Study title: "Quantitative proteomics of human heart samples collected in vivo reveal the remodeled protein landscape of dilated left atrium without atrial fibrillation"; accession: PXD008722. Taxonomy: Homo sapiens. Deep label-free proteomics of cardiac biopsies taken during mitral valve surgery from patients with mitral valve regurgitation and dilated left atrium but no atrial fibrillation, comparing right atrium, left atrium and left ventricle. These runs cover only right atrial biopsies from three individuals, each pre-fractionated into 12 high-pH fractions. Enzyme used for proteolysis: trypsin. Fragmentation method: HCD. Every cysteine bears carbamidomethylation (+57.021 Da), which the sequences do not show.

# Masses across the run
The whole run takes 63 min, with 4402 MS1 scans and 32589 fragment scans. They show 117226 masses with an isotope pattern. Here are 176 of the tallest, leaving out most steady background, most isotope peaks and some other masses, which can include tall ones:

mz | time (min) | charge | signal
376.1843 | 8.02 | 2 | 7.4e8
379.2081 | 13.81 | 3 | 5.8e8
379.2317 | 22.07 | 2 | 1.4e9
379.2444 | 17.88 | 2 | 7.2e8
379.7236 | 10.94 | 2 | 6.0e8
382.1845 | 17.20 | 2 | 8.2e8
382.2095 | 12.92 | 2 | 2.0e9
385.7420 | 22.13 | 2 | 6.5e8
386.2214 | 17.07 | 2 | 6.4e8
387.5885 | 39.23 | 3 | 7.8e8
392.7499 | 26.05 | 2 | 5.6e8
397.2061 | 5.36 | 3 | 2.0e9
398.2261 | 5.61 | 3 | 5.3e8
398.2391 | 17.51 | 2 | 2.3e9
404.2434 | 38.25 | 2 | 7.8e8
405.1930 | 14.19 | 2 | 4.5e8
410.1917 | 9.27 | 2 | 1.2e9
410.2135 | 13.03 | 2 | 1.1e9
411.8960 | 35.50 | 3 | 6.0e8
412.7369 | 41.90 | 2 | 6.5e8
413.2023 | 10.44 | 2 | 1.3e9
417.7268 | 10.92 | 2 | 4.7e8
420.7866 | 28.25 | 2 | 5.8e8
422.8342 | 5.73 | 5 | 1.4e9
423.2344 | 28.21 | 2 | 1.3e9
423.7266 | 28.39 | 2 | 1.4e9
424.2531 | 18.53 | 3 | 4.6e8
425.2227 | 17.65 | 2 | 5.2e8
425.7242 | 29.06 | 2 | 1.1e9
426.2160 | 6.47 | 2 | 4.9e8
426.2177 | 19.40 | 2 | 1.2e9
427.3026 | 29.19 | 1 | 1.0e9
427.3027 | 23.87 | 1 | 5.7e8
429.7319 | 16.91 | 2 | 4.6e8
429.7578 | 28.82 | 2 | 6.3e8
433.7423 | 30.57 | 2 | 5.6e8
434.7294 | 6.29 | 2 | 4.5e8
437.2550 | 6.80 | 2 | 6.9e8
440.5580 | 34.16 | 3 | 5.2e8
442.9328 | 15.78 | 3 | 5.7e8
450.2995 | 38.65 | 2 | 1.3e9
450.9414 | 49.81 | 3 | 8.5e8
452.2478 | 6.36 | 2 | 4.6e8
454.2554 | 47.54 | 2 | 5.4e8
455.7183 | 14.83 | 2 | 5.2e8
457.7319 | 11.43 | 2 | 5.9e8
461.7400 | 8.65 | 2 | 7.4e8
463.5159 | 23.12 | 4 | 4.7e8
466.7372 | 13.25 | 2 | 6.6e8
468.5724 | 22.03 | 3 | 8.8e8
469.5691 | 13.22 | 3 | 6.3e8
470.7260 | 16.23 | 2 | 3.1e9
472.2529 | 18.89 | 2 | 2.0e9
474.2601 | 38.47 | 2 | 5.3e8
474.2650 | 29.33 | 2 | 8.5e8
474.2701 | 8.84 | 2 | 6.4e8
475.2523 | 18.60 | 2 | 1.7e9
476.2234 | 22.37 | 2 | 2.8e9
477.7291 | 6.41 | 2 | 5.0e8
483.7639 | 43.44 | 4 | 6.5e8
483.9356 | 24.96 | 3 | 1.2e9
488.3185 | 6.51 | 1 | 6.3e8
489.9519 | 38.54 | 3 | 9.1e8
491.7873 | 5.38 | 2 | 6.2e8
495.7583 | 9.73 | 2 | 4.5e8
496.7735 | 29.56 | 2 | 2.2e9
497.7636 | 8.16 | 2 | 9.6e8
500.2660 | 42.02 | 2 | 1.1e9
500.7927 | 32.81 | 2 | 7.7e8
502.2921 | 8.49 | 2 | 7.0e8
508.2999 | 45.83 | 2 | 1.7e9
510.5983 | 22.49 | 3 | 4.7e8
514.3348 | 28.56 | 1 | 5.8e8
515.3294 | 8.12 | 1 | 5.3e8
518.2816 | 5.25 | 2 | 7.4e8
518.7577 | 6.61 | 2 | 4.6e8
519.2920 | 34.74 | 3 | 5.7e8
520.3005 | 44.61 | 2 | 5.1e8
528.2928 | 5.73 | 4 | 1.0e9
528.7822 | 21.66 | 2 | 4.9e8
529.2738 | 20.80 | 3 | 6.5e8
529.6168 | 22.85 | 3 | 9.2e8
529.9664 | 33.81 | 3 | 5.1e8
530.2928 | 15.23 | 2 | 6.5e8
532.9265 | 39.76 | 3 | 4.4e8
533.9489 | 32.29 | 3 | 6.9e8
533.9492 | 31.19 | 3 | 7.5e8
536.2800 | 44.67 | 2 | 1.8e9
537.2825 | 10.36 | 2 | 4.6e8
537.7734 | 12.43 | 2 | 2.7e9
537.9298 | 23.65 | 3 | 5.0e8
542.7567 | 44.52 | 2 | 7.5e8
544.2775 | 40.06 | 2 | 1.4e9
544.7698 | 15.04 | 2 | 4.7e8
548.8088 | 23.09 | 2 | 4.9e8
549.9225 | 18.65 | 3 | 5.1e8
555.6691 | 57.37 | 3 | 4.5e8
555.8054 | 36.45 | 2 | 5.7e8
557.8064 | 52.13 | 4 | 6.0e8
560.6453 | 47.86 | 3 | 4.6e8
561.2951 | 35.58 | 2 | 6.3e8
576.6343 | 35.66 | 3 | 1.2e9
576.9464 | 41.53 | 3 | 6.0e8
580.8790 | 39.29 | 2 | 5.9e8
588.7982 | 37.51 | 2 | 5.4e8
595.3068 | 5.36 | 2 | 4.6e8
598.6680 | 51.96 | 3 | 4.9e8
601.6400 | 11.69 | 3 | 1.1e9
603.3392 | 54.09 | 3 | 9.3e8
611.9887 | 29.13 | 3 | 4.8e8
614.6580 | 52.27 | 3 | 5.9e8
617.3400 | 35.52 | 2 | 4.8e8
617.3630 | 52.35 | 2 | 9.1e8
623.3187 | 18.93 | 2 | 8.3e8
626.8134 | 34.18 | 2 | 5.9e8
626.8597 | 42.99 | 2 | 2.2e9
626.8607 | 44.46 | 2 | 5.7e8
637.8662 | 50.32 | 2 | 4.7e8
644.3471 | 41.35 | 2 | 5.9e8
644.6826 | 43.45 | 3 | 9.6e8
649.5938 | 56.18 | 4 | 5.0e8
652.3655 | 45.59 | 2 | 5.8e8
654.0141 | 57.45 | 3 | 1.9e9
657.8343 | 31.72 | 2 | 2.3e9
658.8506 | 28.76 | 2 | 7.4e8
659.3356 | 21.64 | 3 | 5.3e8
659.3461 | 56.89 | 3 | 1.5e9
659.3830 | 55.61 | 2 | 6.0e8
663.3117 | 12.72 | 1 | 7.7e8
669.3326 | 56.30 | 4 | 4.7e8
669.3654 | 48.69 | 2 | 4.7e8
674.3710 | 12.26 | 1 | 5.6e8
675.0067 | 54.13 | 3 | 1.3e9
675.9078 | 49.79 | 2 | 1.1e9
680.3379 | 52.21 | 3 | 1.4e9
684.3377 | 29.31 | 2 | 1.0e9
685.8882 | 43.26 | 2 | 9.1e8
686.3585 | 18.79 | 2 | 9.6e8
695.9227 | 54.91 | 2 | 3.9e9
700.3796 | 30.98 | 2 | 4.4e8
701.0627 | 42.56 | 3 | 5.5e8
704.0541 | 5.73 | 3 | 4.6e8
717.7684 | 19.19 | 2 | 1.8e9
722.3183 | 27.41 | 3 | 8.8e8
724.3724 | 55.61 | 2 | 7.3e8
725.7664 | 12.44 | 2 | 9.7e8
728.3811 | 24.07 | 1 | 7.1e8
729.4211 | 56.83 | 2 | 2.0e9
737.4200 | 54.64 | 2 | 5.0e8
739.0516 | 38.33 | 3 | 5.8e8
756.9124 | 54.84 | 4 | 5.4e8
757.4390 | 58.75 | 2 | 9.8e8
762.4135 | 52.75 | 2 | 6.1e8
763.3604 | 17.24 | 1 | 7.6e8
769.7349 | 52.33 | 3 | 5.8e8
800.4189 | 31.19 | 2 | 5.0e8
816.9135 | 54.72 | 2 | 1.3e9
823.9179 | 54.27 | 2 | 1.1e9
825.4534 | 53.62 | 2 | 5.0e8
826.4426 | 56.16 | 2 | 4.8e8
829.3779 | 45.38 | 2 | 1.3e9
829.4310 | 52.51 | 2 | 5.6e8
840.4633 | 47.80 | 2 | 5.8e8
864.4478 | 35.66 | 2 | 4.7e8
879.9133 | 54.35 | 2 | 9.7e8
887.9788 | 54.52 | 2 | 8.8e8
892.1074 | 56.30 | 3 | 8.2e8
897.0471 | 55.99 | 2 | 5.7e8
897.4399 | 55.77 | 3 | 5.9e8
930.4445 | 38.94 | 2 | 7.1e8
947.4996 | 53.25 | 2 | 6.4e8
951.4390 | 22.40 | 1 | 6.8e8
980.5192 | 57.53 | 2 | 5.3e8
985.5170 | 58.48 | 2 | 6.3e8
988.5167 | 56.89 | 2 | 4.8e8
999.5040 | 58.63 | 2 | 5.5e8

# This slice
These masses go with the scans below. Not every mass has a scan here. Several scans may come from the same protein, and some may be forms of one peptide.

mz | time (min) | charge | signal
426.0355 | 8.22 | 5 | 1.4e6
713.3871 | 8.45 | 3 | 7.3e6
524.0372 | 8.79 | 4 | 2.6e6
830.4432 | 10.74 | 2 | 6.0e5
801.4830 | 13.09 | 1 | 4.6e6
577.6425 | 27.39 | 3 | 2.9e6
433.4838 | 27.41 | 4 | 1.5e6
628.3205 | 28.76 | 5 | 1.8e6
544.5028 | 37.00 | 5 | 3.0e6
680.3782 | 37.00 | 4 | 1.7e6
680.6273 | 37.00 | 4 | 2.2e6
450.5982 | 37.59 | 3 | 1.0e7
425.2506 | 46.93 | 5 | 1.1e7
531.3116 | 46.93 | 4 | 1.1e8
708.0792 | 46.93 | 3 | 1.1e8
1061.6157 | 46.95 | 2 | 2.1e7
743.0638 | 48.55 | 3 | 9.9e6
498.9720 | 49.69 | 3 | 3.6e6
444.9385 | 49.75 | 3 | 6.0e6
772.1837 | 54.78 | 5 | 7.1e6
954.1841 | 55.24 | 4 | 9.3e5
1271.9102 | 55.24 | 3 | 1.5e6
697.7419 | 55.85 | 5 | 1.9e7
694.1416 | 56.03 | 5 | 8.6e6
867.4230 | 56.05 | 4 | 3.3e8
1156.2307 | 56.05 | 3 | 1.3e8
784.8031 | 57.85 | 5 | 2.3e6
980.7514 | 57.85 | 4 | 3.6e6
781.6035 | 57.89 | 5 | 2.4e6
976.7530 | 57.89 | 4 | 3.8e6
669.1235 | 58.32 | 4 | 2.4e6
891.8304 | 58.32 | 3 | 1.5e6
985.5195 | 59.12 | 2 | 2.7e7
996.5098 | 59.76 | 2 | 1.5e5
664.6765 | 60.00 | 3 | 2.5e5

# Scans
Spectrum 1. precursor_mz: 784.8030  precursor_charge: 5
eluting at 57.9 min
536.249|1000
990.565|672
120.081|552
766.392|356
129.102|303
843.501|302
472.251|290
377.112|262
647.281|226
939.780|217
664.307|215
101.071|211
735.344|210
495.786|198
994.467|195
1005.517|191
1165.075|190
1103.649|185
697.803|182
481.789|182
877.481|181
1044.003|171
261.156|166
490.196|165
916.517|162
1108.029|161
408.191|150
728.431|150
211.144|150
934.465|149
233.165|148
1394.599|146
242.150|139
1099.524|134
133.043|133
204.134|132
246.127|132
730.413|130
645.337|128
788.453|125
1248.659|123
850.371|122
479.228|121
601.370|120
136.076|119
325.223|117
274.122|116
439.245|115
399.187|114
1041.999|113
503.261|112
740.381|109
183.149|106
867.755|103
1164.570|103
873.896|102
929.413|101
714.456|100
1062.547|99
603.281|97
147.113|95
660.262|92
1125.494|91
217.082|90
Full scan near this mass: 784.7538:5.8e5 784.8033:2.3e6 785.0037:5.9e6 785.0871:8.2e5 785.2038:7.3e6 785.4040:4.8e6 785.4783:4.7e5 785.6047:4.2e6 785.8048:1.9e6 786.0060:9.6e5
Annotated peaks: immonium Q 101.071, immonium F 120.081, y1-H2O 129.102, immonium C(cam) 133.043, immonium Y 136.076, y1 147.113, a2 183.149, b2 211.144, int SE 217.082, int IQ 242.150, int CI-CO 246.127, y2 261.156, int CI 274.122, int PVK 325.223, int SEC 377.112, y3 408.191, y5-CH4SO 472.251, y4 479.228, int ISEC 490.196, b8++ 495.786, y5 536.249, b5 601.370, y6-NH3 647.281, y6 664.307, y14++ 697.803, b6 714.456, int PVKYLE 730.413, y7 735.344, b12++ 740.381, b7 843.501, y8 850.371, y24+++ 867.755, y17++ 873.896, y18-NH3++ 929.413, y26+++ 939.780, b8 990.565, y19++ 994.467, y20++ 1044.003, b28+++ 1062.547, y21-NH3++ 1099.524, b9 1103.649, y21++ 1108.029, y11 1125.494, y22++ 1164.570, y22++ 13C 1165.075, y14 1394.599
Best hit: IPVKYLEFISECIIQVLQSKHPGDFGADAQGAM[Oxidation]NK (0.99)
Source protein: Myoglobin (MB, P02144)

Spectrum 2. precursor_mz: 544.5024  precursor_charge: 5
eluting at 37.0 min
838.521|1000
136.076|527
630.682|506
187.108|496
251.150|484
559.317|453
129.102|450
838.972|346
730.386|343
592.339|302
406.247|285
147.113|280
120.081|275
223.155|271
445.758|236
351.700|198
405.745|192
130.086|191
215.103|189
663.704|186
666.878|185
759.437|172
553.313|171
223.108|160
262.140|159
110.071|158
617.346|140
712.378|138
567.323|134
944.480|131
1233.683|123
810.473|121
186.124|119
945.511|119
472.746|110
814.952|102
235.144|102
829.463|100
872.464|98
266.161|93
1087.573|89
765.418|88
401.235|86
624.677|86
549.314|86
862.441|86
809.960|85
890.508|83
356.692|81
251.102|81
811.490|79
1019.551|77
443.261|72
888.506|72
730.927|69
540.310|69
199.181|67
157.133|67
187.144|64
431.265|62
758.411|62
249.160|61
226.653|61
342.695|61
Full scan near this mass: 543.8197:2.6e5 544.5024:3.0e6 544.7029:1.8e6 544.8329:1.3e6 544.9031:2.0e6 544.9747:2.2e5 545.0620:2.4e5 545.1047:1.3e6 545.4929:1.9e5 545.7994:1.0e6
Annotated peaks: immonium H 110.071, y1-H2O 129.102, y1-NH3 130.086, immonium Y 136.076, y1 147.113, int GK 186.124, int VD-CO 187.108, int VD 215.103, int SY-CO 223.108, int SY 251.102, y2 262.140, b2 266.161, b6-H2O++ 356.692, y7++ 445.758, b8++ 472.746, y14+++ 540.310, b5-H2O 549.314, y15+++ 559.317, b5 567.323, y16+++ 592.339, y10++ 617.346, y17+++ 630.682, y18+++ 663.704, y11++ 666.878, b6-H2O 712.378, b6 730.386, y12++ 730.927, y13++ 759.437, y14++ 809.960, b7 829.463, y7 890.508, b8 944.480, y17++ 945.511, y8 1019.551, y10 1233.683
Best hit: KHTLSYVDVGTGKVTLEYRPVIDK (0.99)
Source protein: Succinate dehydrogenase [ubiquinone] flavoprotein subunit, mitochondrial (SDHA, P31040)

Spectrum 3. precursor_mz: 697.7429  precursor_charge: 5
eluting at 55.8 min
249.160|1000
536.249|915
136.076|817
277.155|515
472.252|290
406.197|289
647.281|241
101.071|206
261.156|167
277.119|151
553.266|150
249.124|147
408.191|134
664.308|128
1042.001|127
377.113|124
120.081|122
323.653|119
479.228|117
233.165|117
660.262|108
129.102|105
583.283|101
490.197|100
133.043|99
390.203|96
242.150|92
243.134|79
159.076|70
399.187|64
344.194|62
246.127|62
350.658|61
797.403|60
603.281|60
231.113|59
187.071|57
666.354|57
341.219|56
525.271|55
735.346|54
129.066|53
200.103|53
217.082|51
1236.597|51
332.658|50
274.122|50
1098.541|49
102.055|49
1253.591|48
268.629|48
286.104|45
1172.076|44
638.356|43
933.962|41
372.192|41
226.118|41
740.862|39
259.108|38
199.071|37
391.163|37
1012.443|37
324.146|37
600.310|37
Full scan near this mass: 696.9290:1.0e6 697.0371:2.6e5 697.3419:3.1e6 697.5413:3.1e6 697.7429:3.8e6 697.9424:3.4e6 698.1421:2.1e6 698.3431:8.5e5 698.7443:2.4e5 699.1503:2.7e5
Annotated peaks: immonium Q 101.071, immonium E 102.055, immonium F 120.081, int GA 129.066, y1-H2O 129.102, immonium C(cam) 133.043, immonium Y 136.076, int AD-CO 159.076, int AD 187.071, int SE-H2O 199.071, int AQ 200.103, int SE 217.082, int IQ 242.150, int LE 243.134, int CI-CO 246.127, int EF-CO 249.124, a2 249.160, int EF-H2O 259.108, y2 261.156, y5++ 268.629, int CI 274.122, int EF 277.119, b2 277.155, y6-NH3++ 324.146, y6++ 332.658, int IQV 341.219, y3-CH4SO 344.194, int LEF-H2O 372.192, int SEC 377.113, int LEF 390.203, y3-NH3 391.163, b3 406.197, y3 408.191, y5-CH4SO 472.252, y4 479.228, int ISEC 490.197, a4 525.271, y5 536.249, b4 553.266, y6-CH4SO 600.310, a5 638.356, y6-NH3 647.281, y6 664.308, b5 666.354, y7 735.346
Best hit: YLEFISECIIQVLQSKHPGDFGADAQGAM[Oxidation]NK via the M+2 peak (0.90)
Source protein: Myoglobin (MB, P02144)

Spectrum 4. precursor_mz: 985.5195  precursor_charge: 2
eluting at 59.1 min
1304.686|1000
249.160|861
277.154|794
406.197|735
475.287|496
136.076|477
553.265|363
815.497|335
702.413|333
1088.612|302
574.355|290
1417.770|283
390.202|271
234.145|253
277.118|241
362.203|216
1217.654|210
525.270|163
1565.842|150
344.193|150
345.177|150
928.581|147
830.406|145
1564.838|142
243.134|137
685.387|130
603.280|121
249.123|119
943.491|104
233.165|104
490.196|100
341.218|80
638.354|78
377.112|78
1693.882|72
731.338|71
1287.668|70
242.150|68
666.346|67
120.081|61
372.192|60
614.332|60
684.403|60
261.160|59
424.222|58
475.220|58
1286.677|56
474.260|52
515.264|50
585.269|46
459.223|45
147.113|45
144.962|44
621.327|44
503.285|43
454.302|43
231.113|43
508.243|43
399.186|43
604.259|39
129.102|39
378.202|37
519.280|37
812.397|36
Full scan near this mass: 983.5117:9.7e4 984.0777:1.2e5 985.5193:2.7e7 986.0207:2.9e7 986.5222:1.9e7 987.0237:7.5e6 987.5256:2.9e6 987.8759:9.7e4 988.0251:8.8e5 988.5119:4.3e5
Annotated peaks: immonium F 120.081, y1-H2O 129.102, immonium Y 136.076, y1 147.113, int FI-CO 233.165, y2 234.145, int IQ 242.150, int LE 243.134, int EF-CO 249.123, a2 249.160, int FI 261.160, int EF 277.118, b2 277.154, int IQV 341.218, y3-H2O 344.193, y3-NH3 345.177, y3 362.203, int LEF-H2O 372.192, int SEC 377.112, a3 378.202, int LEF 390.202, b3 406.197, int IIQV 454.302, y4 475.287, int ISEC 490.196, int LEFI 503.285, int CIIQ 515.264, a4 525.270, b4 553.265, y5 574.355, a5 638.354, b5 666.346, y6-H2O 684.403, y6-NH3 685.387, y6 702.413, y7 815.497, y8 928.581, y9 1088.612, y10 1217.654, y11-H2O 1286.677, y11-NH3 1287.668, y11 1304.686, y12 1417.770, y13 1564.838, y13 13C 1565.842, y14 1693.882
Best hit: YLEFISECIIQVLQSK (0.99)
Source protein: Myoglobin (MB, P02144)

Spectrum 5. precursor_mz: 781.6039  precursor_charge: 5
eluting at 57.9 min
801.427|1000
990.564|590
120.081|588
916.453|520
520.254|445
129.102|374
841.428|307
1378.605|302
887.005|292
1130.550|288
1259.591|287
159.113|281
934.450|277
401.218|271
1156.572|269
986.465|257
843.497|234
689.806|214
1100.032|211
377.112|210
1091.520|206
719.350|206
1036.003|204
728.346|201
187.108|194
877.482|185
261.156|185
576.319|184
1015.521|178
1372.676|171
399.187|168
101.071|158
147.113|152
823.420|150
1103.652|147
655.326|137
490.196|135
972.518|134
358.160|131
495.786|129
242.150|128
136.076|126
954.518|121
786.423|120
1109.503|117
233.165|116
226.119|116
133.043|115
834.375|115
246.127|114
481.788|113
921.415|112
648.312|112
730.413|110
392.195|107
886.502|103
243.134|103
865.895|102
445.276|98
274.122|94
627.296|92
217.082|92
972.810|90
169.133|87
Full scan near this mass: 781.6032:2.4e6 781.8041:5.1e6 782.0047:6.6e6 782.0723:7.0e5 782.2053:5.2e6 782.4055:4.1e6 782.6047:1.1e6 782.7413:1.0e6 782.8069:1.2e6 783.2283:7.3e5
Against scan 1, this peptide measures about 16.00 Da lighter. Recurring here: that scan's b7, b8, b8++, b9, y1 and y2. Shifted by that mass: that scan's y3 to 392.195, y5 to 520.254, y6 to 648.312, y7 to 719.350, y8 to 834.375.
Annotated peaks: immonium Q 101.071, immonium F 120.081, y1-H2O 129.102, immonium C(cam) 133.043, immonium Y 136.076, y1 147.113, int SE 217.082, int IQ 242.150, int LE 243.134, int CI-CO 246.127, y2 261.156, int CI 274.122, int SEC 377.112, y3 392.195, int ISEC 490.196, b8++ 495.786, y5 520.254, y6 648.312, y14++ 689.806, y7 719.350, int PVKYLE 730.413, y8 834.375, b7 843.497, y17++ 865.895, y18-NH3++ 921.415, y26+++ 934.450, y19++ 986.465, b8 990.564, y20++ 1036.003, y21-NH3++ 1091.520, y21++ 1100.032, b9 1103.652, y11 1109.503, y22++ 1156.572, y14 1378.605
Best hit: IPVKYLEFISECIIQVLQSKHPGDFGADAQGAMNK (0.98)
Source protein: Myoglobin (MB, P02144)

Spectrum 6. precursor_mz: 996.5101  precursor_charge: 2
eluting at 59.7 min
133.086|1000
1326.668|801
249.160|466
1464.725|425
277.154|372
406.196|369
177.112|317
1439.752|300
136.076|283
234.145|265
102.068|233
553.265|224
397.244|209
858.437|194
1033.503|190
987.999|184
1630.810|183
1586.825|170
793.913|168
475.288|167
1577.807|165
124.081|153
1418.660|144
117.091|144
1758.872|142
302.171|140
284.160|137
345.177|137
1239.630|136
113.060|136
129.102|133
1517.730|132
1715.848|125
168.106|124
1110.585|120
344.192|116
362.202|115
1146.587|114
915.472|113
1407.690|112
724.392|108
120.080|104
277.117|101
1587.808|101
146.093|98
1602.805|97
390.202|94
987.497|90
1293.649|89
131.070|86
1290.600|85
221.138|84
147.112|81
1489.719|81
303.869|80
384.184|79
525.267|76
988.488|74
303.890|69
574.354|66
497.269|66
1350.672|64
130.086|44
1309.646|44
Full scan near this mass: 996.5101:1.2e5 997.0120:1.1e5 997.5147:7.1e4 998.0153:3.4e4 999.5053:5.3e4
Compared with scan 4, the neutral mass is about 21.98 Da heavier. The peaks in common include scan 4's b2, b3, b4, y1, y2, y3, y4 and y5. Moved by the same mass: scan 4's y10 to 1239.630, y11 to 1326.668, y12 to 1439.752, y13 to 1586.825, y14 to 1715.848.
Annotated peaks: immonium F 120.080, y1-H2O 129.102, y1-NH3 130.086, immonium Y 136.076, y1 147.112, y2 234.145, a2 249.160, int EF 277.117, b2 277.154, y3-H2O 344.192, y3-NH3 345.177, y3 362.202, int LEF 390.202, b3 406.196, y4 475.288, a4 525.267, b4 553.265, y5 574.354, y13++ 793.913, y14++ 858.437, parent-H2O++ 987.497, parent-NH3++ 987.999, y10 1239.630, b10 1290.600, y11-NH3 1309.646, y11 1326.668, b11 1418.660, y12 1439.752, b12 1517.730, y13 1586.825, b13 1630.810, y14 1715.848, b14 1758.872
Best hit: YLEFISECIIQVLQSK with a sodium ion in place of a proton (+21.982 Da); the site is not settled (0.90)
Source protein: Myoglobin (MB, P02144)

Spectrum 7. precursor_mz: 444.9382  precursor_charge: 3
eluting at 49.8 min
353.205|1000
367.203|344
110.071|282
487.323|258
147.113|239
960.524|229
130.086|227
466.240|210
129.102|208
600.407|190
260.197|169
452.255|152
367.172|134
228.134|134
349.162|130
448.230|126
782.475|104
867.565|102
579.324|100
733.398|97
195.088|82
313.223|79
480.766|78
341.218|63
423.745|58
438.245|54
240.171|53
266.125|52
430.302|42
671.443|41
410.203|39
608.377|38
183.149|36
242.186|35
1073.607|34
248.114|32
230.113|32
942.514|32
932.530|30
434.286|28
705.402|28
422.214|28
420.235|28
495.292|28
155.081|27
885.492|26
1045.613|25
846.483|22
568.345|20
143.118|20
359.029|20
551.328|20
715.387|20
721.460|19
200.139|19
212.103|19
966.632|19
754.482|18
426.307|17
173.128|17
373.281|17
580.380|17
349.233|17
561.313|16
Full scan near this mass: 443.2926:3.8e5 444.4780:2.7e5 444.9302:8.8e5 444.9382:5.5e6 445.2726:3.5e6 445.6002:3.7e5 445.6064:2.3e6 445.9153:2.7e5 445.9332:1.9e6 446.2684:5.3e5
Annotated peaks: immonium H 110.071, y1-H2O 129.102, y1-NH3 130.086, y1 147.113, int T[Dehydrated]A 155.081, b2 195.088, int GAT-H2O 212.103, int LGG 228.134, int GAT 230.113, y2-H2O 242.186, b3-H2O 248.114, y2 260.197, b3 266.125, int LGGI 341.218, b4-H2O 349.162, b4 367.172, b8++ 367.203, y3 373.281, b9++ 423.745, y4 430.302, y9++ 434.286, a5 438.245, b5-H2O 448.230, b10++ 452.255, b5 466.240, b11++ 480.766, y5 487.323, a6 551.328, b6-H2O 561.313, b6 579.324, y6 600.407, y7 671.443, a8 705.402, b8-H2O 715.387, b8 733.398, y8 754.482, b9 846.483, y9 867.565, b10-H2O 885.492, a11 932.530, b11-H2O 942.514, b11 960.524, y10 966.632, a12 1045.613, b12 1073.607
Best hit: HGATVLT[Dehydrated]ALGGILK (0.90)
Source protein: Myoglobin (MB, P02144)

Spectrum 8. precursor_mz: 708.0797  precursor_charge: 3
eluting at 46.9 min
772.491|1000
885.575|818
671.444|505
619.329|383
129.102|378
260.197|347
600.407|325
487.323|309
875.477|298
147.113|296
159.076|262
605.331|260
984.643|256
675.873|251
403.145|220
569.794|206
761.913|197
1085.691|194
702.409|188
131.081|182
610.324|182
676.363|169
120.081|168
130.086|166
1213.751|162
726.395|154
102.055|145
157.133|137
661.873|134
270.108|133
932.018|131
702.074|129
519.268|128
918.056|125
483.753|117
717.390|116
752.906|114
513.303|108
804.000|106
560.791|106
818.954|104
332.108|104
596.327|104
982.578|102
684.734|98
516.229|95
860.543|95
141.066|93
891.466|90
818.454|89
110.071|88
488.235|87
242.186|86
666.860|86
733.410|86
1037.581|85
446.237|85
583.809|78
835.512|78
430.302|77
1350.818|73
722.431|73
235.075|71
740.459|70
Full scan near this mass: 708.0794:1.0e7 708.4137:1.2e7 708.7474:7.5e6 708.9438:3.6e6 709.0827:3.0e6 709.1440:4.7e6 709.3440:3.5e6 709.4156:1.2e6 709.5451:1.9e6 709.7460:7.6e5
Relative to scan 7, the neutral mass is about 789.42 Da heavier. The peaks in common include that scan's y1, y2, y4, y5, y6 and y7. Shifted by that mass, divided by the ion's charge: that scan's b8++ to 761.913 (b15++ here), b9++ to 818.454 (b16++ here), b11++ to 875.477 (b18++ here).
Annotated peaks: immonium E 102.055, immonium H 110.071, y1-H2O 129.102, y1-NH3 130.086, a2 131.081, b2-H2O 141.066, y1 147.113, b2 159.076, y2-H2O 242.186, y2 260.197, b3-H2O 270.108, int SED 332.108, b4 403.145, y4 430.302, b8-H2O++ 446.237, b9++ 483.753, y5 487.323, a5 488.235, b5 516.229, b10++ 519.268, b11-H2O++ 560.791, b11++ 569.794, y6 600.407, b12-H2O++ 610.324, b12++ 619.329, b13-H2O++ 666.860, y7 671.444, b13++ 675.873, parent-H2O+++ 702.074, parent-NH3+++ 702.409, b14-H2O++ 717.390, b14++ 726.395, b15-H2O++ 752.906, b15++ 761.913, y8 772.491, y16++ 804.000, b16++ 818.454, b16++ 13C 818.954, y17++ 860.543, b18++ 875.477, y9 885.575, b8-H2O 891.466, y18++ 918.056, b19++ 932.018, y19++ 982.578, y10 984.643, y11 1085.691, y13 1213.751, y14 1350.818
Best hit: ASEDLKKHGATVLTALGGILK (0.99)
Source protein: Myoglobin (MB, P02144)

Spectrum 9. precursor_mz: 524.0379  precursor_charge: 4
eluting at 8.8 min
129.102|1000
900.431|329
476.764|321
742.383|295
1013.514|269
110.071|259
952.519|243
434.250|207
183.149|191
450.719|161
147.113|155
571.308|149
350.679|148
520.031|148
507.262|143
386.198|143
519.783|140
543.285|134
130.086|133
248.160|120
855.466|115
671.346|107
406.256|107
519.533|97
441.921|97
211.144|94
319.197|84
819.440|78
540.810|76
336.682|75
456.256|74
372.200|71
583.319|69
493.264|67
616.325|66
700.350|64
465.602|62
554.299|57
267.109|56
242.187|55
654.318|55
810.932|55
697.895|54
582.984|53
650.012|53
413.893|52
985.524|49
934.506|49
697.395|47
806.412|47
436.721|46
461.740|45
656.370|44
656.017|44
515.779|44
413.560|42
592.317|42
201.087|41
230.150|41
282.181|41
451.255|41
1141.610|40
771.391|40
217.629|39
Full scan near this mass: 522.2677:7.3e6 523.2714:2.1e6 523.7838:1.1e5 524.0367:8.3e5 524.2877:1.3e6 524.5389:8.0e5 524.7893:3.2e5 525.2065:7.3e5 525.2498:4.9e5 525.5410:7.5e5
Annotated peaks: -
Best hit: none found

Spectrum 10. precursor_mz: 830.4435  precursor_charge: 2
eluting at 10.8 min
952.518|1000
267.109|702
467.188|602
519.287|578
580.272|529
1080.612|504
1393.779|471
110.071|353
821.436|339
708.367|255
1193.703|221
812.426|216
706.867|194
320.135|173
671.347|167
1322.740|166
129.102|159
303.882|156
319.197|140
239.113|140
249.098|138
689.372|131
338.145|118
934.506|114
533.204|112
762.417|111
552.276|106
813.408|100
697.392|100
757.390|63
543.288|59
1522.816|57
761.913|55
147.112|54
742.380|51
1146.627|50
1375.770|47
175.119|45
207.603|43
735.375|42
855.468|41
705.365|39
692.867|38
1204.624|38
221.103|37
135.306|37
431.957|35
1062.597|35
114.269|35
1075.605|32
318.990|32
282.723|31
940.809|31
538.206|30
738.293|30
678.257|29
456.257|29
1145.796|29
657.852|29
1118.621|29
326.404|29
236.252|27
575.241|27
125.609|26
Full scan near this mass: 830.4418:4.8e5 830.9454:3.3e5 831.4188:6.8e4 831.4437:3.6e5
Annotated peaks: immonium H 110.071, y1-H2O 129.102, y1 147.112, a2 239.113, b2-H2O 249.098, b2 267.109, y3 319.197, b3-H2O 320.135, b3 338.145, y4 456.257, b4 467.188, y5 543.288, a5 552.276, b5 580.272, y6 671.347, y13++ 697.392, b13++ 706.867, b6 708.367, y7 742.380, b14++ 757.390, y14++ 761.913, parent-H2O++ 821.436, y8 855.468, y9-H2O 934.506, y9 952.518, y10-H2O 1062.597, y10 1080.612, y11 1193.703, b11 1204.624, y12 1322.740, y13-H2O 1375.770, y13 1393.779, y14 1522.816
Best hit: HEAEIKPLAQSHATK (0.65) / HEAELKPLAQSHATK (0.30)
These differ only by I and L, which have the same mass.
Source protein: Myoglobin (MB, P02144)

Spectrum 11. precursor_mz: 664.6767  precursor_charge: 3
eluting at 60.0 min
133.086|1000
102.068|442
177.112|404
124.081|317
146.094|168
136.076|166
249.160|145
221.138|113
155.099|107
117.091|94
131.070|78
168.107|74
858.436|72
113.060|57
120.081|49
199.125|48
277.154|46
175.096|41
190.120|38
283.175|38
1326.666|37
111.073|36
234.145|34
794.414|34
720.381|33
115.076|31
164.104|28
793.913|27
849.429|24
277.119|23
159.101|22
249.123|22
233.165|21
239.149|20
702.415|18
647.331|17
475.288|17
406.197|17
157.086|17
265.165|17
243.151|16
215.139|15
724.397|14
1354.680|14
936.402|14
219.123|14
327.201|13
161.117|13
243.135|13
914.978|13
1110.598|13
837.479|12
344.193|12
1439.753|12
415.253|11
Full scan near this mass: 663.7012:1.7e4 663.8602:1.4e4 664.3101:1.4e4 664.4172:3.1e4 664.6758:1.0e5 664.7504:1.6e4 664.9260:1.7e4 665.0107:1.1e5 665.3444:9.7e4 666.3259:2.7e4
The same neutral mass and time as scan 6, whose b2, b3, y2, y4, y11, y12, y13++ and y14++ recur. So it is probably the same peptide, though this scan can't settle it alone.
Annotated peaks: -
Best hit: unidentified

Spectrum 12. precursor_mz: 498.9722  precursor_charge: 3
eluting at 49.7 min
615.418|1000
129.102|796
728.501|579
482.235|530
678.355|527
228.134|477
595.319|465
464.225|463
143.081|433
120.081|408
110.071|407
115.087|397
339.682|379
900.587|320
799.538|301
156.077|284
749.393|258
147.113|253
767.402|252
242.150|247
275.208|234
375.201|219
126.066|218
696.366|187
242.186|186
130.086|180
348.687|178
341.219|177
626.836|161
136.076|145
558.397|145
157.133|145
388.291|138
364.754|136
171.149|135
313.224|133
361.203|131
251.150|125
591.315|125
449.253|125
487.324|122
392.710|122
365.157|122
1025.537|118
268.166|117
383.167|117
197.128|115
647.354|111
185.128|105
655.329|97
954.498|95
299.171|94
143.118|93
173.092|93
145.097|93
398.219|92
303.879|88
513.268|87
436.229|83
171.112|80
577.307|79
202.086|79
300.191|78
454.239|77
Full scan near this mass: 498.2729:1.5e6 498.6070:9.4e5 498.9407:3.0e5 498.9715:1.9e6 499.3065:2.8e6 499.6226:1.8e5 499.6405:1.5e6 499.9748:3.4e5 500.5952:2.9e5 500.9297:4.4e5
Annotated peaks: immonium H 110.071, a1 126.066, y1-H2O 129.102, y1-NH3 130.086, int LG-CO 143.118, int AT-CO 145.097, y1 147.113, int AL-CO 157.133, int LG 171.112, int AT 173.092, int AL 185.128, int LGG 228.134, int ALG 242.150, int LK 242.186, y2 275.208, int ALGG 299.171, b7-H2O++ 339.682, int LGGI 341.219, b7++ 348.687, y7++ 364.754, b4-H2O 365.157, b8-H2O++ 375.201, b4 383.167, y3 388.291, a5 454.239, b5-H2O 464.225, b5 482.235, y5 558.397, b6-H2O 577.307, b6 595.319, y6 615.418, b7-H2O 678.355, b7 696.366, y7 728.501, b8-H2O 749.393, b8 767.402, y8 799.538, y9 900.587
Best hit: H[Oxidation]GATVLTALGGILKK (0.70)
Source protein: Myoglobin (MB, P02144), if the peptide is right

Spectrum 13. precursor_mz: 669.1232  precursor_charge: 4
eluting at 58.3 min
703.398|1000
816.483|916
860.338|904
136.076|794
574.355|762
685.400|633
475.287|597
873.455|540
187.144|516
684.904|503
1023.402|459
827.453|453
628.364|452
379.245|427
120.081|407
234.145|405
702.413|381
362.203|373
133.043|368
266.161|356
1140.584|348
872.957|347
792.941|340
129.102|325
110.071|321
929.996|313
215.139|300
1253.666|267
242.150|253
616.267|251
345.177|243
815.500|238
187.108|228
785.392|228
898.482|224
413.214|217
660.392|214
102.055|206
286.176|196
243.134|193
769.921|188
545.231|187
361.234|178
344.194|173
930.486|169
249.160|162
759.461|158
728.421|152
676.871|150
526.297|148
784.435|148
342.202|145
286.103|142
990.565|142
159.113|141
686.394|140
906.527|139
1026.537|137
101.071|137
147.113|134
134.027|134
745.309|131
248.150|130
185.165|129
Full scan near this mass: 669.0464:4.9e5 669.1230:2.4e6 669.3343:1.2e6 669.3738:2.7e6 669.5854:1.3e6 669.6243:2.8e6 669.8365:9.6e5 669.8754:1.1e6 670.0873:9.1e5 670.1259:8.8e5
Against scan 4, the neutral mass is about 703.44 Da heavier. The peaks in common include that scan's y1, y2, y3, y4 and y5.
Annotated peaks: immonium Q 101.071, immonium E 102.055, immonium H 110.071, immonium F 120.081, y1-H2O 129.102, immonium C(cam) 133.043, immonium Y 136.076, y1 147.113, int LE-CO 215.139, y2 234.145, int LQ 242.150, int LE 243.134, b2-H2O 248.150, b2 266.161, int IQ[Deamidated]V 342.202, y3-H2O 344.194, y3-NH3 345.177, b3-H2O 361.234, y3 362.203, b3 379.245, y4 475.287, y5 574.355, b10++ 628.364, b11++ 684.904, b11++ 13C 685.400, y6 703.398, b12++ 728.421, b13-NH3++ 784.435, b13++ 792.941, y7 816.483, b14++ 872.957, b14++ 13C 873.455
Best hit: HKIPVKYLEFISECIIQ[Deamidated]VLQSK (0.90)
Source protein: Myoglobin (MB, P02144)

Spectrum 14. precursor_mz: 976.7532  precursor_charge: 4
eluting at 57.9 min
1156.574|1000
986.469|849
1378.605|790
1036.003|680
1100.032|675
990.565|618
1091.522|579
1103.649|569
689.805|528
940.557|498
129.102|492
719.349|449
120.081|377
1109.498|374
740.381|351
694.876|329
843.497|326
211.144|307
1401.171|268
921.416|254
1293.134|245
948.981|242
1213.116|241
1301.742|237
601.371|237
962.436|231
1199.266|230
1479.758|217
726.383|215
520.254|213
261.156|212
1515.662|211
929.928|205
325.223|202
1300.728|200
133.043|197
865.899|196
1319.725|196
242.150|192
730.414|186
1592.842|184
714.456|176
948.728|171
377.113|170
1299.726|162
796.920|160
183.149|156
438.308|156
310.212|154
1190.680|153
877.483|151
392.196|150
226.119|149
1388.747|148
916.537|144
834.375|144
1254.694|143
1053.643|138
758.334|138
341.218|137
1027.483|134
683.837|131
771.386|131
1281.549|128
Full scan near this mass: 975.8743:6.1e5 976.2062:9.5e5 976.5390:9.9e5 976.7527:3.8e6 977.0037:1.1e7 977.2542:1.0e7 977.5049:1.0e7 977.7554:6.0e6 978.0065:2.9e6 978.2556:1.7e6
The same neutral mass as scan 5, in a different charge state and at about the same time. Recurring here: scan 5's y11, y14, y14++, y17++, y19++, y20++, y21++ and y22++.
Annotated peaks: immonium F 120.081, y1-H2O 129.102, immonium C(cam) 133.043, a2 183.149, b2 211.144, int IQ 242.150, y2 261.156, b3 310.212, int PVK 325.223, int IQV 341.218, int SEC 377.113, y3 392.196, b4 438.308, y5 520.254, b5 601.371, y14++ 689.805, b6 714.456, y7 719.349, int PVKYLE 730.414, b12++ 740.381, y15++ 758.334, y22+++ 771.386, b13++ 796.920, y8 834.375, b7 843.497, y17++ 865.899, y18-NH3++ 921.416, y18++ 929.928, y10 962.436, y19++ 986.469, b8 990.565, y20-NH3++ 1027.483, y20++ 1036.003, y21-NH3++ 1091.522, y21++ 1100.032, b9 1103.649, y11 1109.498, y22++ 1156.574, b10 1190.680, y23++ 1213.116, b21-H2O++ 1254.694, y13 1281.549, y24++ 1293.134, b11 1319.725, y14 1378.605, y26++ 1401.171, b12 1479.758, y15 1515.662, b13 1592.842
Best hit: IPVKYLEFISECIIQVLQSKHPGDFGADAQGAMNK (0.99)
Source protein: Myoglobin (MB, P02144)

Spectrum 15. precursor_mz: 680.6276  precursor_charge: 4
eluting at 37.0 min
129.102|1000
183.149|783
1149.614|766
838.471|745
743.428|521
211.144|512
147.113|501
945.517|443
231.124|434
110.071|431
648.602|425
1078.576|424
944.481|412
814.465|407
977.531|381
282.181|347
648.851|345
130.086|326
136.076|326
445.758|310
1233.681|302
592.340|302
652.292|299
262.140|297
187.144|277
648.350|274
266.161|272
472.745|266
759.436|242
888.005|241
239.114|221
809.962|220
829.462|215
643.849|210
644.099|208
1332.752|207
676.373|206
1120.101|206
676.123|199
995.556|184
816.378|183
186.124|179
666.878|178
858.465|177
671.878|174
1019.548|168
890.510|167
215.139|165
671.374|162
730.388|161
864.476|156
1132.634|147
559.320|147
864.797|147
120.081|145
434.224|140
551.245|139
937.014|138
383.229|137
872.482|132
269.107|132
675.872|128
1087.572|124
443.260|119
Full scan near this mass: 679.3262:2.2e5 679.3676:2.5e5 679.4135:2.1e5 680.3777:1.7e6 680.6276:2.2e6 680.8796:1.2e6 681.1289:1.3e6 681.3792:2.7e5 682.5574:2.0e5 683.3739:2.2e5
Annotated peaks: immonium H 110.071, y1-H2O 129.102, y1-NH3 130.086, immonium Y 136.076, y1 147.113, int GK 186.124, int TL-CO 187.144, int TL 215.139, int HT 239.114, y2 262.140, b2 266.161, y7++ 445.758, b8++ 472.745, y15+++ 559.320, y16+++ 592.340, y23++++ 648.350, y23++++ 13C 648.602, y23++++ 13C2 648.851, y11++ 666.878, parent-H2O++++ 675.872, parent-NH3++++ 676.123, parent-NH3++++ 13C 676.373, b6 730.388, y13++ 759.436, y14++ 809.962, b7 829.462, y15++ 838.471, y16++ 888.005, y7 890.510, y17-NH3++ 937.014, b8 944.481, y17++ 945.517, y8 1019.548, y20++ 1120.101, y9 1132.634, y10 1233.681, y11 1332.752
Best hit: KHTLSYVDVGTGKVTLEYRPVIDK via the M+1 peak (0.99)
Source protein: Succinate dehydrogenase [ubiquinone] flavoprotein subunit, mitochondrial (SDHA, P31040)

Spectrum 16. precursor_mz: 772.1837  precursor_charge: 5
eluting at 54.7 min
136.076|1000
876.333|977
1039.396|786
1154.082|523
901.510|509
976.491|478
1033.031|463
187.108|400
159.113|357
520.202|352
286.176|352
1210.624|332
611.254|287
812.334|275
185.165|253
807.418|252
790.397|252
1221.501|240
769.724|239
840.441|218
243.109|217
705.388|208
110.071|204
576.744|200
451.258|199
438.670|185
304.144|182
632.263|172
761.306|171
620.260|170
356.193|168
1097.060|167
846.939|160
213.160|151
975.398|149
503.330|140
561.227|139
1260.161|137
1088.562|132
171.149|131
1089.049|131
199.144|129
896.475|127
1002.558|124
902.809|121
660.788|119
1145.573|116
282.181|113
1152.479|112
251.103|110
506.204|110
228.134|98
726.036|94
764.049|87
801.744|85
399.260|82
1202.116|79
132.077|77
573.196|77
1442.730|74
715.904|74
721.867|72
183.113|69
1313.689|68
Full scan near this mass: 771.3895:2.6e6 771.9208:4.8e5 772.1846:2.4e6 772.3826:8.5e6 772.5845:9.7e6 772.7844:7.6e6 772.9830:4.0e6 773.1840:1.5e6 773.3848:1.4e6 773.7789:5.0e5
Annotated peaks: -
Best hit: none found

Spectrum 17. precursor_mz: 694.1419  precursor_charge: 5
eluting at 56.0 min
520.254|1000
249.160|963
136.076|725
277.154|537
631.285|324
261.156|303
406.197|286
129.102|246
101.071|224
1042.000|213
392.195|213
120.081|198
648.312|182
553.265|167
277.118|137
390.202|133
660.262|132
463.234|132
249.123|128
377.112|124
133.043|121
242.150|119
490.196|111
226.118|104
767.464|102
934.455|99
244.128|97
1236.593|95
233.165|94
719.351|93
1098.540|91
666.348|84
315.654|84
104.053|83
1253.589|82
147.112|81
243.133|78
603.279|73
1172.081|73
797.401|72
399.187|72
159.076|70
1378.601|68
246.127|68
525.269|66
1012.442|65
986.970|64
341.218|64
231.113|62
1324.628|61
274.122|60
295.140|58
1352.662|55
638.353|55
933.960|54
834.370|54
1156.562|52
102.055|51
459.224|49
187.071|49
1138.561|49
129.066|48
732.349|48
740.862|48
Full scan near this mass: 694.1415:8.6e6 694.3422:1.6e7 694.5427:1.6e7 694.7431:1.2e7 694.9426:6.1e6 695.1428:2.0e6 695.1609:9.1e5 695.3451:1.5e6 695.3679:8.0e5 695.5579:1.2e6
Compared with scan 5, this peptide measures about 437.31 Da lighter. Shared peaks include scan 5's y2, y3, y5, y6, y7, y8, y14 and y26+++. Shifted by that mass: scan 5's b7 to 406.197 (b3 here), b8 to 553.265 (b4 here), b9 to 666.348 (b5 here).
Annotated peaks: immonium Q 101.071, immonium E 102.055, immonium M 104.053, immonium F 120.081, int GA 129.066, y1-H2O 129.102, immonium C(cam) 133.043, immonium Y 136.076, y1 147.112, int AD-CO 159.076, int AD 187.071, int IQ 242.150, int LE 243.133, y2-NH3 244.128, int CI-CO 246.127, int EF-CO 249.123, a2 249.160, y2 261.156, int CI 274.122, int EF 277.118, b2 277.154, int IQV 341.218, int SEC 377.112, int LEF 390.202, y3 392.195, b3 406.197, y4 463.234, int ISEC 490.196, y5 520.254, a4 525.269, b4 553.265, y6-NH3 631.285, a5 638.353, y6 648.312, b5 666.348, y7 719.351, y8 834.370, y26+++ 934.455, y14 1378.601
Best hit: YLEFISECIIQVLQSKHPGDFGADAQGAMNK (0.90)
Source protein: Myoglobin (MB, P02144)

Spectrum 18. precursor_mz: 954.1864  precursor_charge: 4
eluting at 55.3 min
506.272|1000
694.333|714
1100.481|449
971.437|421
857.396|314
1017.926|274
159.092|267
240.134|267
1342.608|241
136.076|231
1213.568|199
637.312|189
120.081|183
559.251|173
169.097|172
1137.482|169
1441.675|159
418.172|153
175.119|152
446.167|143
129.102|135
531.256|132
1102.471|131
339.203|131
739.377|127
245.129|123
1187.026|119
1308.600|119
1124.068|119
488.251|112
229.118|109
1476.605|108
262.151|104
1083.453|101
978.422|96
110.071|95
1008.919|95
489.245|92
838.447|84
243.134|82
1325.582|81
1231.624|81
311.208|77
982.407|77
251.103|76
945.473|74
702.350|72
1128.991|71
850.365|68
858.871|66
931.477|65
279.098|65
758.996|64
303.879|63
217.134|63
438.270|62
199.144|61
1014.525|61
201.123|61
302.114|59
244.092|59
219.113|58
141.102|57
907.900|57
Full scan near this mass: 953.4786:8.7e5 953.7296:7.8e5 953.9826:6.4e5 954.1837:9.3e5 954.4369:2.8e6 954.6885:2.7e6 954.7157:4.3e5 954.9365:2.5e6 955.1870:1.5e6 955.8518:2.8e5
Annotated peaks: immonium H 110.071, immonium F 120.081, immonium Y 136.076, int AP-CO 141.102, immonium W 159.092, int AP 169.097, y1 175.119, int VV 199.144, int VE-CO 201.123, int PF-CO 217.134, int VE 229.118, int APA 240.134, int EL 243.134, int DQ 244.092, int PF 245.129, y2 262.151, int DW 302.114, int PAAV 339.203, a4 418.172, int PAAVV 438.270, b4 446.167, y4-NH3 489.245, y4 506.272, a5 531.256, b5 559.251, y5 637.312, y6 694.333, y7 857.396, y8 971.437, b17++ 982.407, b18-H2O++ 1008.919, b18++ 1017.926, y9-NH3 1083.453, y9 1100.481, b21++ 1137.482, b22++ 1187.026, y10 1213.568, y11-NH3 1325.582, y11 1342.608, y12 1441.675
Best hit: GSDWLGDQDAIHYM[Oxidation]TEQAPAAVVELENYGMPFSR (0.90)
Source protein: Succinate dehydrogenase [ubiquinone] flavoprotein subunit, mitochondrial (SDHA, P31040)

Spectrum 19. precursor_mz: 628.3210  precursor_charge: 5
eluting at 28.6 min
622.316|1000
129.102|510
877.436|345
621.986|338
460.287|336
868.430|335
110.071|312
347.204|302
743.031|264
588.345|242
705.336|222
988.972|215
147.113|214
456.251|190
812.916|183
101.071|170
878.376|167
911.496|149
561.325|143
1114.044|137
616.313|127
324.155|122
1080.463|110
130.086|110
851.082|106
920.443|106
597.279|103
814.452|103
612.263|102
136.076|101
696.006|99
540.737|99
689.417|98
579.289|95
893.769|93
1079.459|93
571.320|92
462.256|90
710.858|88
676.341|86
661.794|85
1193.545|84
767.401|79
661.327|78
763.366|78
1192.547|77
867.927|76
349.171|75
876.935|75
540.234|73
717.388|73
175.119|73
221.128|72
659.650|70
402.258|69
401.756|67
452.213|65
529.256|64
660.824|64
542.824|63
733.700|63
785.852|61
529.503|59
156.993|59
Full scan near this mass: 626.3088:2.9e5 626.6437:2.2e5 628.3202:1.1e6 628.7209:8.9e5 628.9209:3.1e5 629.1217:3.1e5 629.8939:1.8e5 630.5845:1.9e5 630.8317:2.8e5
Annotated peaks: immonium Q 101.071, immonium H 110.071, immonium Y 136.076, y1 175.119, int PPE 324.155, y3 347.204, int PPEQ 452.213, y8++ 456.251, y4 460.287, y5-NH3 571.320, y5 588.345, b11++ 612.263, b17+++ 659.650, b12++ 661.794, b18+++ 705.336, y6 717.388, b19+++ 743.031, y8 911.496, b16++ 920.443, b17++ 988.972, b19++ 1114.044
Best hit: EGRGCGPEKDHVYLQLHHLPPEQLATR (0.90)
Source protein: Succinate dehydrogenase [ubiquinone] flavoprotein subunit, mitochondrial (SDHA, P31040)

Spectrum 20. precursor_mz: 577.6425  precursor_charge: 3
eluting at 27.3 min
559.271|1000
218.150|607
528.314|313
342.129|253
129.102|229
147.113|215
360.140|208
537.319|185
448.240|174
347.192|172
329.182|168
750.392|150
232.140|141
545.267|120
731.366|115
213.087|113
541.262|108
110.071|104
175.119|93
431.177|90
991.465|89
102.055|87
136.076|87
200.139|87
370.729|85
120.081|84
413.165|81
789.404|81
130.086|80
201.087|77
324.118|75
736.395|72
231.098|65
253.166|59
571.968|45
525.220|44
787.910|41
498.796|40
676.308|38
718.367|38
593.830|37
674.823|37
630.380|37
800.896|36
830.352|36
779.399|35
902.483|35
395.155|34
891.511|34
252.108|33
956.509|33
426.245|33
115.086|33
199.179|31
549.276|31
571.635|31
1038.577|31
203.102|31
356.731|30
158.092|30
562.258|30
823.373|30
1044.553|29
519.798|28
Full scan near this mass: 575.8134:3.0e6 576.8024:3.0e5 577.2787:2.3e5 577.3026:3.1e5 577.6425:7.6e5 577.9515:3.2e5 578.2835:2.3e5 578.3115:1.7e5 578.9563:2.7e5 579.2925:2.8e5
Annotated peaks: immonium E 102.055, immonium F 120.081, y1-NH3 158.092, y1 175.119, y2 232.140, b2-NH3 253.166, b6++ 370.729, b9-NH3++ 519.798, b9++ 528.314, y5 545.267, parent-H2O+++ 571.635, parent-NH3+++ 571.968, b10++ 593.830, y12++ 674.823, y6 676.308, y13++ 731.366, b13++ 750.392, y14-NH3++ 800.896, y7 823.373, b8-NH3 891.511, y9 991.465, b9-NH3 1038.577
Best hit: LRLSNRPAFMPSEGR (0.99)
Source protein: Alpha-actinin-1 (ACTN1, P12814)

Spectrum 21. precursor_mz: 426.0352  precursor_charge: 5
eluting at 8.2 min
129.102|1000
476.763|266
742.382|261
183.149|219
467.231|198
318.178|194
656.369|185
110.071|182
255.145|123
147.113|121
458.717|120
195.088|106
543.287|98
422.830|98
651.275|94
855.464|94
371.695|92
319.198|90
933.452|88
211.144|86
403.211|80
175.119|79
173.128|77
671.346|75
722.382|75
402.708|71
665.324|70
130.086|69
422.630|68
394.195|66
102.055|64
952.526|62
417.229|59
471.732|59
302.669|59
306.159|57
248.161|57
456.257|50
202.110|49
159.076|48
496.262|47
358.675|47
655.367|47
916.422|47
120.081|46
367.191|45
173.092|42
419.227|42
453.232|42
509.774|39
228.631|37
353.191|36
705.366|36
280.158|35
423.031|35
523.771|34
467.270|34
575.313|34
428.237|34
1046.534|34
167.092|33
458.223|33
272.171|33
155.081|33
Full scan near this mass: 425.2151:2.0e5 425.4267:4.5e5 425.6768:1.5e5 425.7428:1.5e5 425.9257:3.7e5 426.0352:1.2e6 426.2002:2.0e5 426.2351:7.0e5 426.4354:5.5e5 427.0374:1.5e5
Annotated peaks: immonium E 102.055, immonium H 110.071, b2++ 129.102, y1-NH3 130.086, y1 147.113, int AT-H2O 155.081, int AT 173.092, int PL-CO 183.149, int PL 211.144, y4++ 228.631, y2 248.161, b5++ 302.669, y9+++ 318.178, y3 319.198, b6-NH3++ 358.675, b6++ 367.191, y7++ 371.695, b7-NH3++ 394.195, b7++ 402.708, y8-H2O++ 419.227, parent-NH3^5 422.630, parent-NH3^5 13C 422.830, parent-NH3^5 13C2 423.031, y8++ 428.237, y4 456.257, b8-H2O++ 458.223, b8-NH3++ 458.717, b8++ 467.231, b4 467.270, y9++ 476.763, b9++ 523.771, y5 543.287, y6 671.346, y7 742.382, y8 855.464, b8-NH3 916.422, b8 933.452, y9 952.526, b9 1046.534
Best hit: KKGH[Oxidation]HEAEIKPLAQSHATK (0.45) / KKGH[Oxidation]HEAELKPLAQSHATK (0.20) / KKGHH[Oxidation]EAEIKPLAQSHATK (0.05)
Source protein: Myoglobin (MB, P02144), if the peptide is right

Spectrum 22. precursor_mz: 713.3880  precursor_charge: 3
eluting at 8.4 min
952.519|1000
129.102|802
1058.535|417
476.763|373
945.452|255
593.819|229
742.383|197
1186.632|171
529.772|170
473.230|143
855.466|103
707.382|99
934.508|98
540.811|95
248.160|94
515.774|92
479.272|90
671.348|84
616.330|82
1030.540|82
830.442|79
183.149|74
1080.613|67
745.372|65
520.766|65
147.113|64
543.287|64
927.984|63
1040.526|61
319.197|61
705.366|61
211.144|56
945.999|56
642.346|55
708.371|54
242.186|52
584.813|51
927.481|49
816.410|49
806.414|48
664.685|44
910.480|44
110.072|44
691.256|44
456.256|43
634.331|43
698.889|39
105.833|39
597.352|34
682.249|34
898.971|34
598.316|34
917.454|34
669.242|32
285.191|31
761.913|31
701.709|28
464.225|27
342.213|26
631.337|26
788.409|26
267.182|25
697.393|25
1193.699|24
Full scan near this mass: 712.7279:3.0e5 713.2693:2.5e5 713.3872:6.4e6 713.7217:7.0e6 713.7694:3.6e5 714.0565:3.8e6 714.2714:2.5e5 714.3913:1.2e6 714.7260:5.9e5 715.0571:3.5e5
Annotated peaks: immonium H 110.072, y1-H2O 129.102, y1 147.113, int PL-CO 183.149, int PL 211.144, int IK 242.186, y2 248.160, b2-H2O 267.182, b2 285.191, y3 319.197, b3 342.213, y4 456.256, b8-H2O++ 464.225, b8++ 473.230, y9++ 476.763, b4 479.272, b9-H2O++ 520.766, b9++ 529.772, y10++ 540.811, y5 543.287, b10-H2O++ 584.813, b10++ 593.819, y11++ 597.352, b5-H2O 598.316, b5 616.330, int PLAQSH 634.331, b11++ 642.346, y6 671.348, y13++ 697.393, b12++ 698.889, parent-H2O+++ 707.382, y7 742.383, b6 745.372, y14++ 761.913, b7 816.410, y15++ 830.442, y8 855.466, y16++ 898.971, b16++ 910.480, a8 917.454, y17++ 927.481, y17++ 13C 927.984, y9-H2O 934.508, b8 945.452, b17++ 945.999, y9 952.519, a9 1030.540, b9-H2O 1040.526, b9 1058.535, y10 1080.613, b10 1186.632, y11 1193.699
Best hit: KK[Formyl]GHHEAEIKPLAQSHATK (0.60) / KK[Formyl]GHHEAELKPLAQSHATK (0.25)
These differ only by I and L, which have the same mass.
Source protein: Myoglobin (MB, P02144)

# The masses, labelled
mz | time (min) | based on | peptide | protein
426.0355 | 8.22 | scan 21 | KKGH[Oxidation]HEAEIKPLAQSHATK (only a guess) | MB, if the peptide is right
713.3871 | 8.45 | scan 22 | KK[Formyl]GHHEAEIKPLAQSHATK (I or L uncertain) | MB
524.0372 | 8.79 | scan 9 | unlabelled | -
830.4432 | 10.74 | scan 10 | HEAEIKPLAQSHATK (I or L uncertain) | MB
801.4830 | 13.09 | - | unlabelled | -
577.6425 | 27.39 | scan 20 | LRLSNRPAFMPSEGR | ACTN1
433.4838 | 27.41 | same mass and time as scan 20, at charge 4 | LRLSNRPAFMPSEGR | ACTN1
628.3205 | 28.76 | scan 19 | EGRGCGPEKDHVYLQLHHLPPEQLATR | SDHA
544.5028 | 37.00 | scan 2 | KHTLSYVDVGTGKVTLEYRPVIDK | SDHA
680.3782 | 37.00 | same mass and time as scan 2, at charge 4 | KHTLSYVDVGTGKVTLEYRPVIDK | SDHA
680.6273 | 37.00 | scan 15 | KHTLSYVDVGTGKVTLEYRPVIDK via the M+1 peak | SDHA
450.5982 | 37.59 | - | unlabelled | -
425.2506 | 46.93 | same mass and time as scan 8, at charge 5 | ASEDLKKHGATVLTALGGILK | MB
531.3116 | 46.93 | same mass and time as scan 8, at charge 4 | ASEDLKKHGATVLTALGGILK | MB
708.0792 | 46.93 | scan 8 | ASEDLKKHGATVLTALGGILK | MB
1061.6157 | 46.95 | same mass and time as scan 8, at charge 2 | ASEDLKKHGATVLTALGGILK | MB
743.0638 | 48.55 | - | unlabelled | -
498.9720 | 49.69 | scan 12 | H[Oxidation]GATVLTALGGILKK (uncertain) | MB, if the peptide is right
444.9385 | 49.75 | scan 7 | HGATVLT[Dehydrated]ALGGILK | MB
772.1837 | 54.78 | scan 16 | unlabelled | -
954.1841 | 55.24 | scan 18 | GSDWLGDQDAIHYM[Oxidation]TEQAPAAVVELENYGMPFSR | SDHA
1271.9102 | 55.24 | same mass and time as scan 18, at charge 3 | GSDWLGDQDAIHYM[Oxidation]TEQAPAAVVELENYGMPFSR | SDHA
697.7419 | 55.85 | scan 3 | YLEFISECIIQVLQSKHPGDFGADAQGAM[Oxidation]NK via the M+2 peak | MB
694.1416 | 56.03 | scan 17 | YLEFISECIIQVLQSKHPGDFGADAQGAMNK | MB
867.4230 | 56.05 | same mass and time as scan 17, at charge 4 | YLEFISECIIQVLQSKHPGDFGADAQGAMNK | MB
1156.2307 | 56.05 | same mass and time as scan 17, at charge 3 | YLEFISECIIQVLQSKHPGDFGADAQGAMNK | MB
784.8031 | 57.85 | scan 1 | IPVKYLEFISECIIQVLQSKHPGDFGADAQGAM[Oxidation]NK | MB
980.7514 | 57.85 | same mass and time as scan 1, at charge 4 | IPVKYLEFISECIIQVLQSKHPGDFGADAQGAM[Oxidation]NK | MB
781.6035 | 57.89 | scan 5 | IPVKYLEFISECIIQVLQSKHPGDFGADAQGAMNK | MB
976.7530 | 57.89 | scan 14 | IPVKYLEFISECIIQVLQSKHPGDFGADAQGAMNK | MB
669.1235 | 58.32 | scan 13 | HKIPVKYLEFISECIIQ[Deamidated]VLQSK | MB
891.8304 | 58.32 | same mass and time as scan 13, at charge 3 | HKIPVKYLEFISECIIQ[Deamidated]VLQSK | MB
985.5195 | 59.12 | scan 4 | YLEFISECIIQVLQSK | MB
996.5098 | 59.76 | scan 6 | YLEFISECIIQVLQSK plus a sodium ion in place of a proton (+21.982 Da), site not determined | MB
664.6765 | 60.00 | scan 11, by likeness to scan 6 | YLEFISECIIQVLQSK with a sodium ion in place of a proton (+21.982 Da); the site is not settled | MB

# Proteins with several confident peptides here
- Scans 1, 3, 4, 5, 6, 7, 8, 10, 13, 14, 17 and 22: 8 peptides of Myoglobin (MB, P02144). These scans cover residues 58-134 of its 154 residues. Scans 12 and 21 may belong here too.
- Scans 2, 15, 18 and 19: 3 peptides of Succinate dehydrogenase [ubiquinone] flavoprotein subunit, mitochondrial (SDHA, P31040). These scans cover residues 129-162, 353-379 and 624-647 of its 664 residues.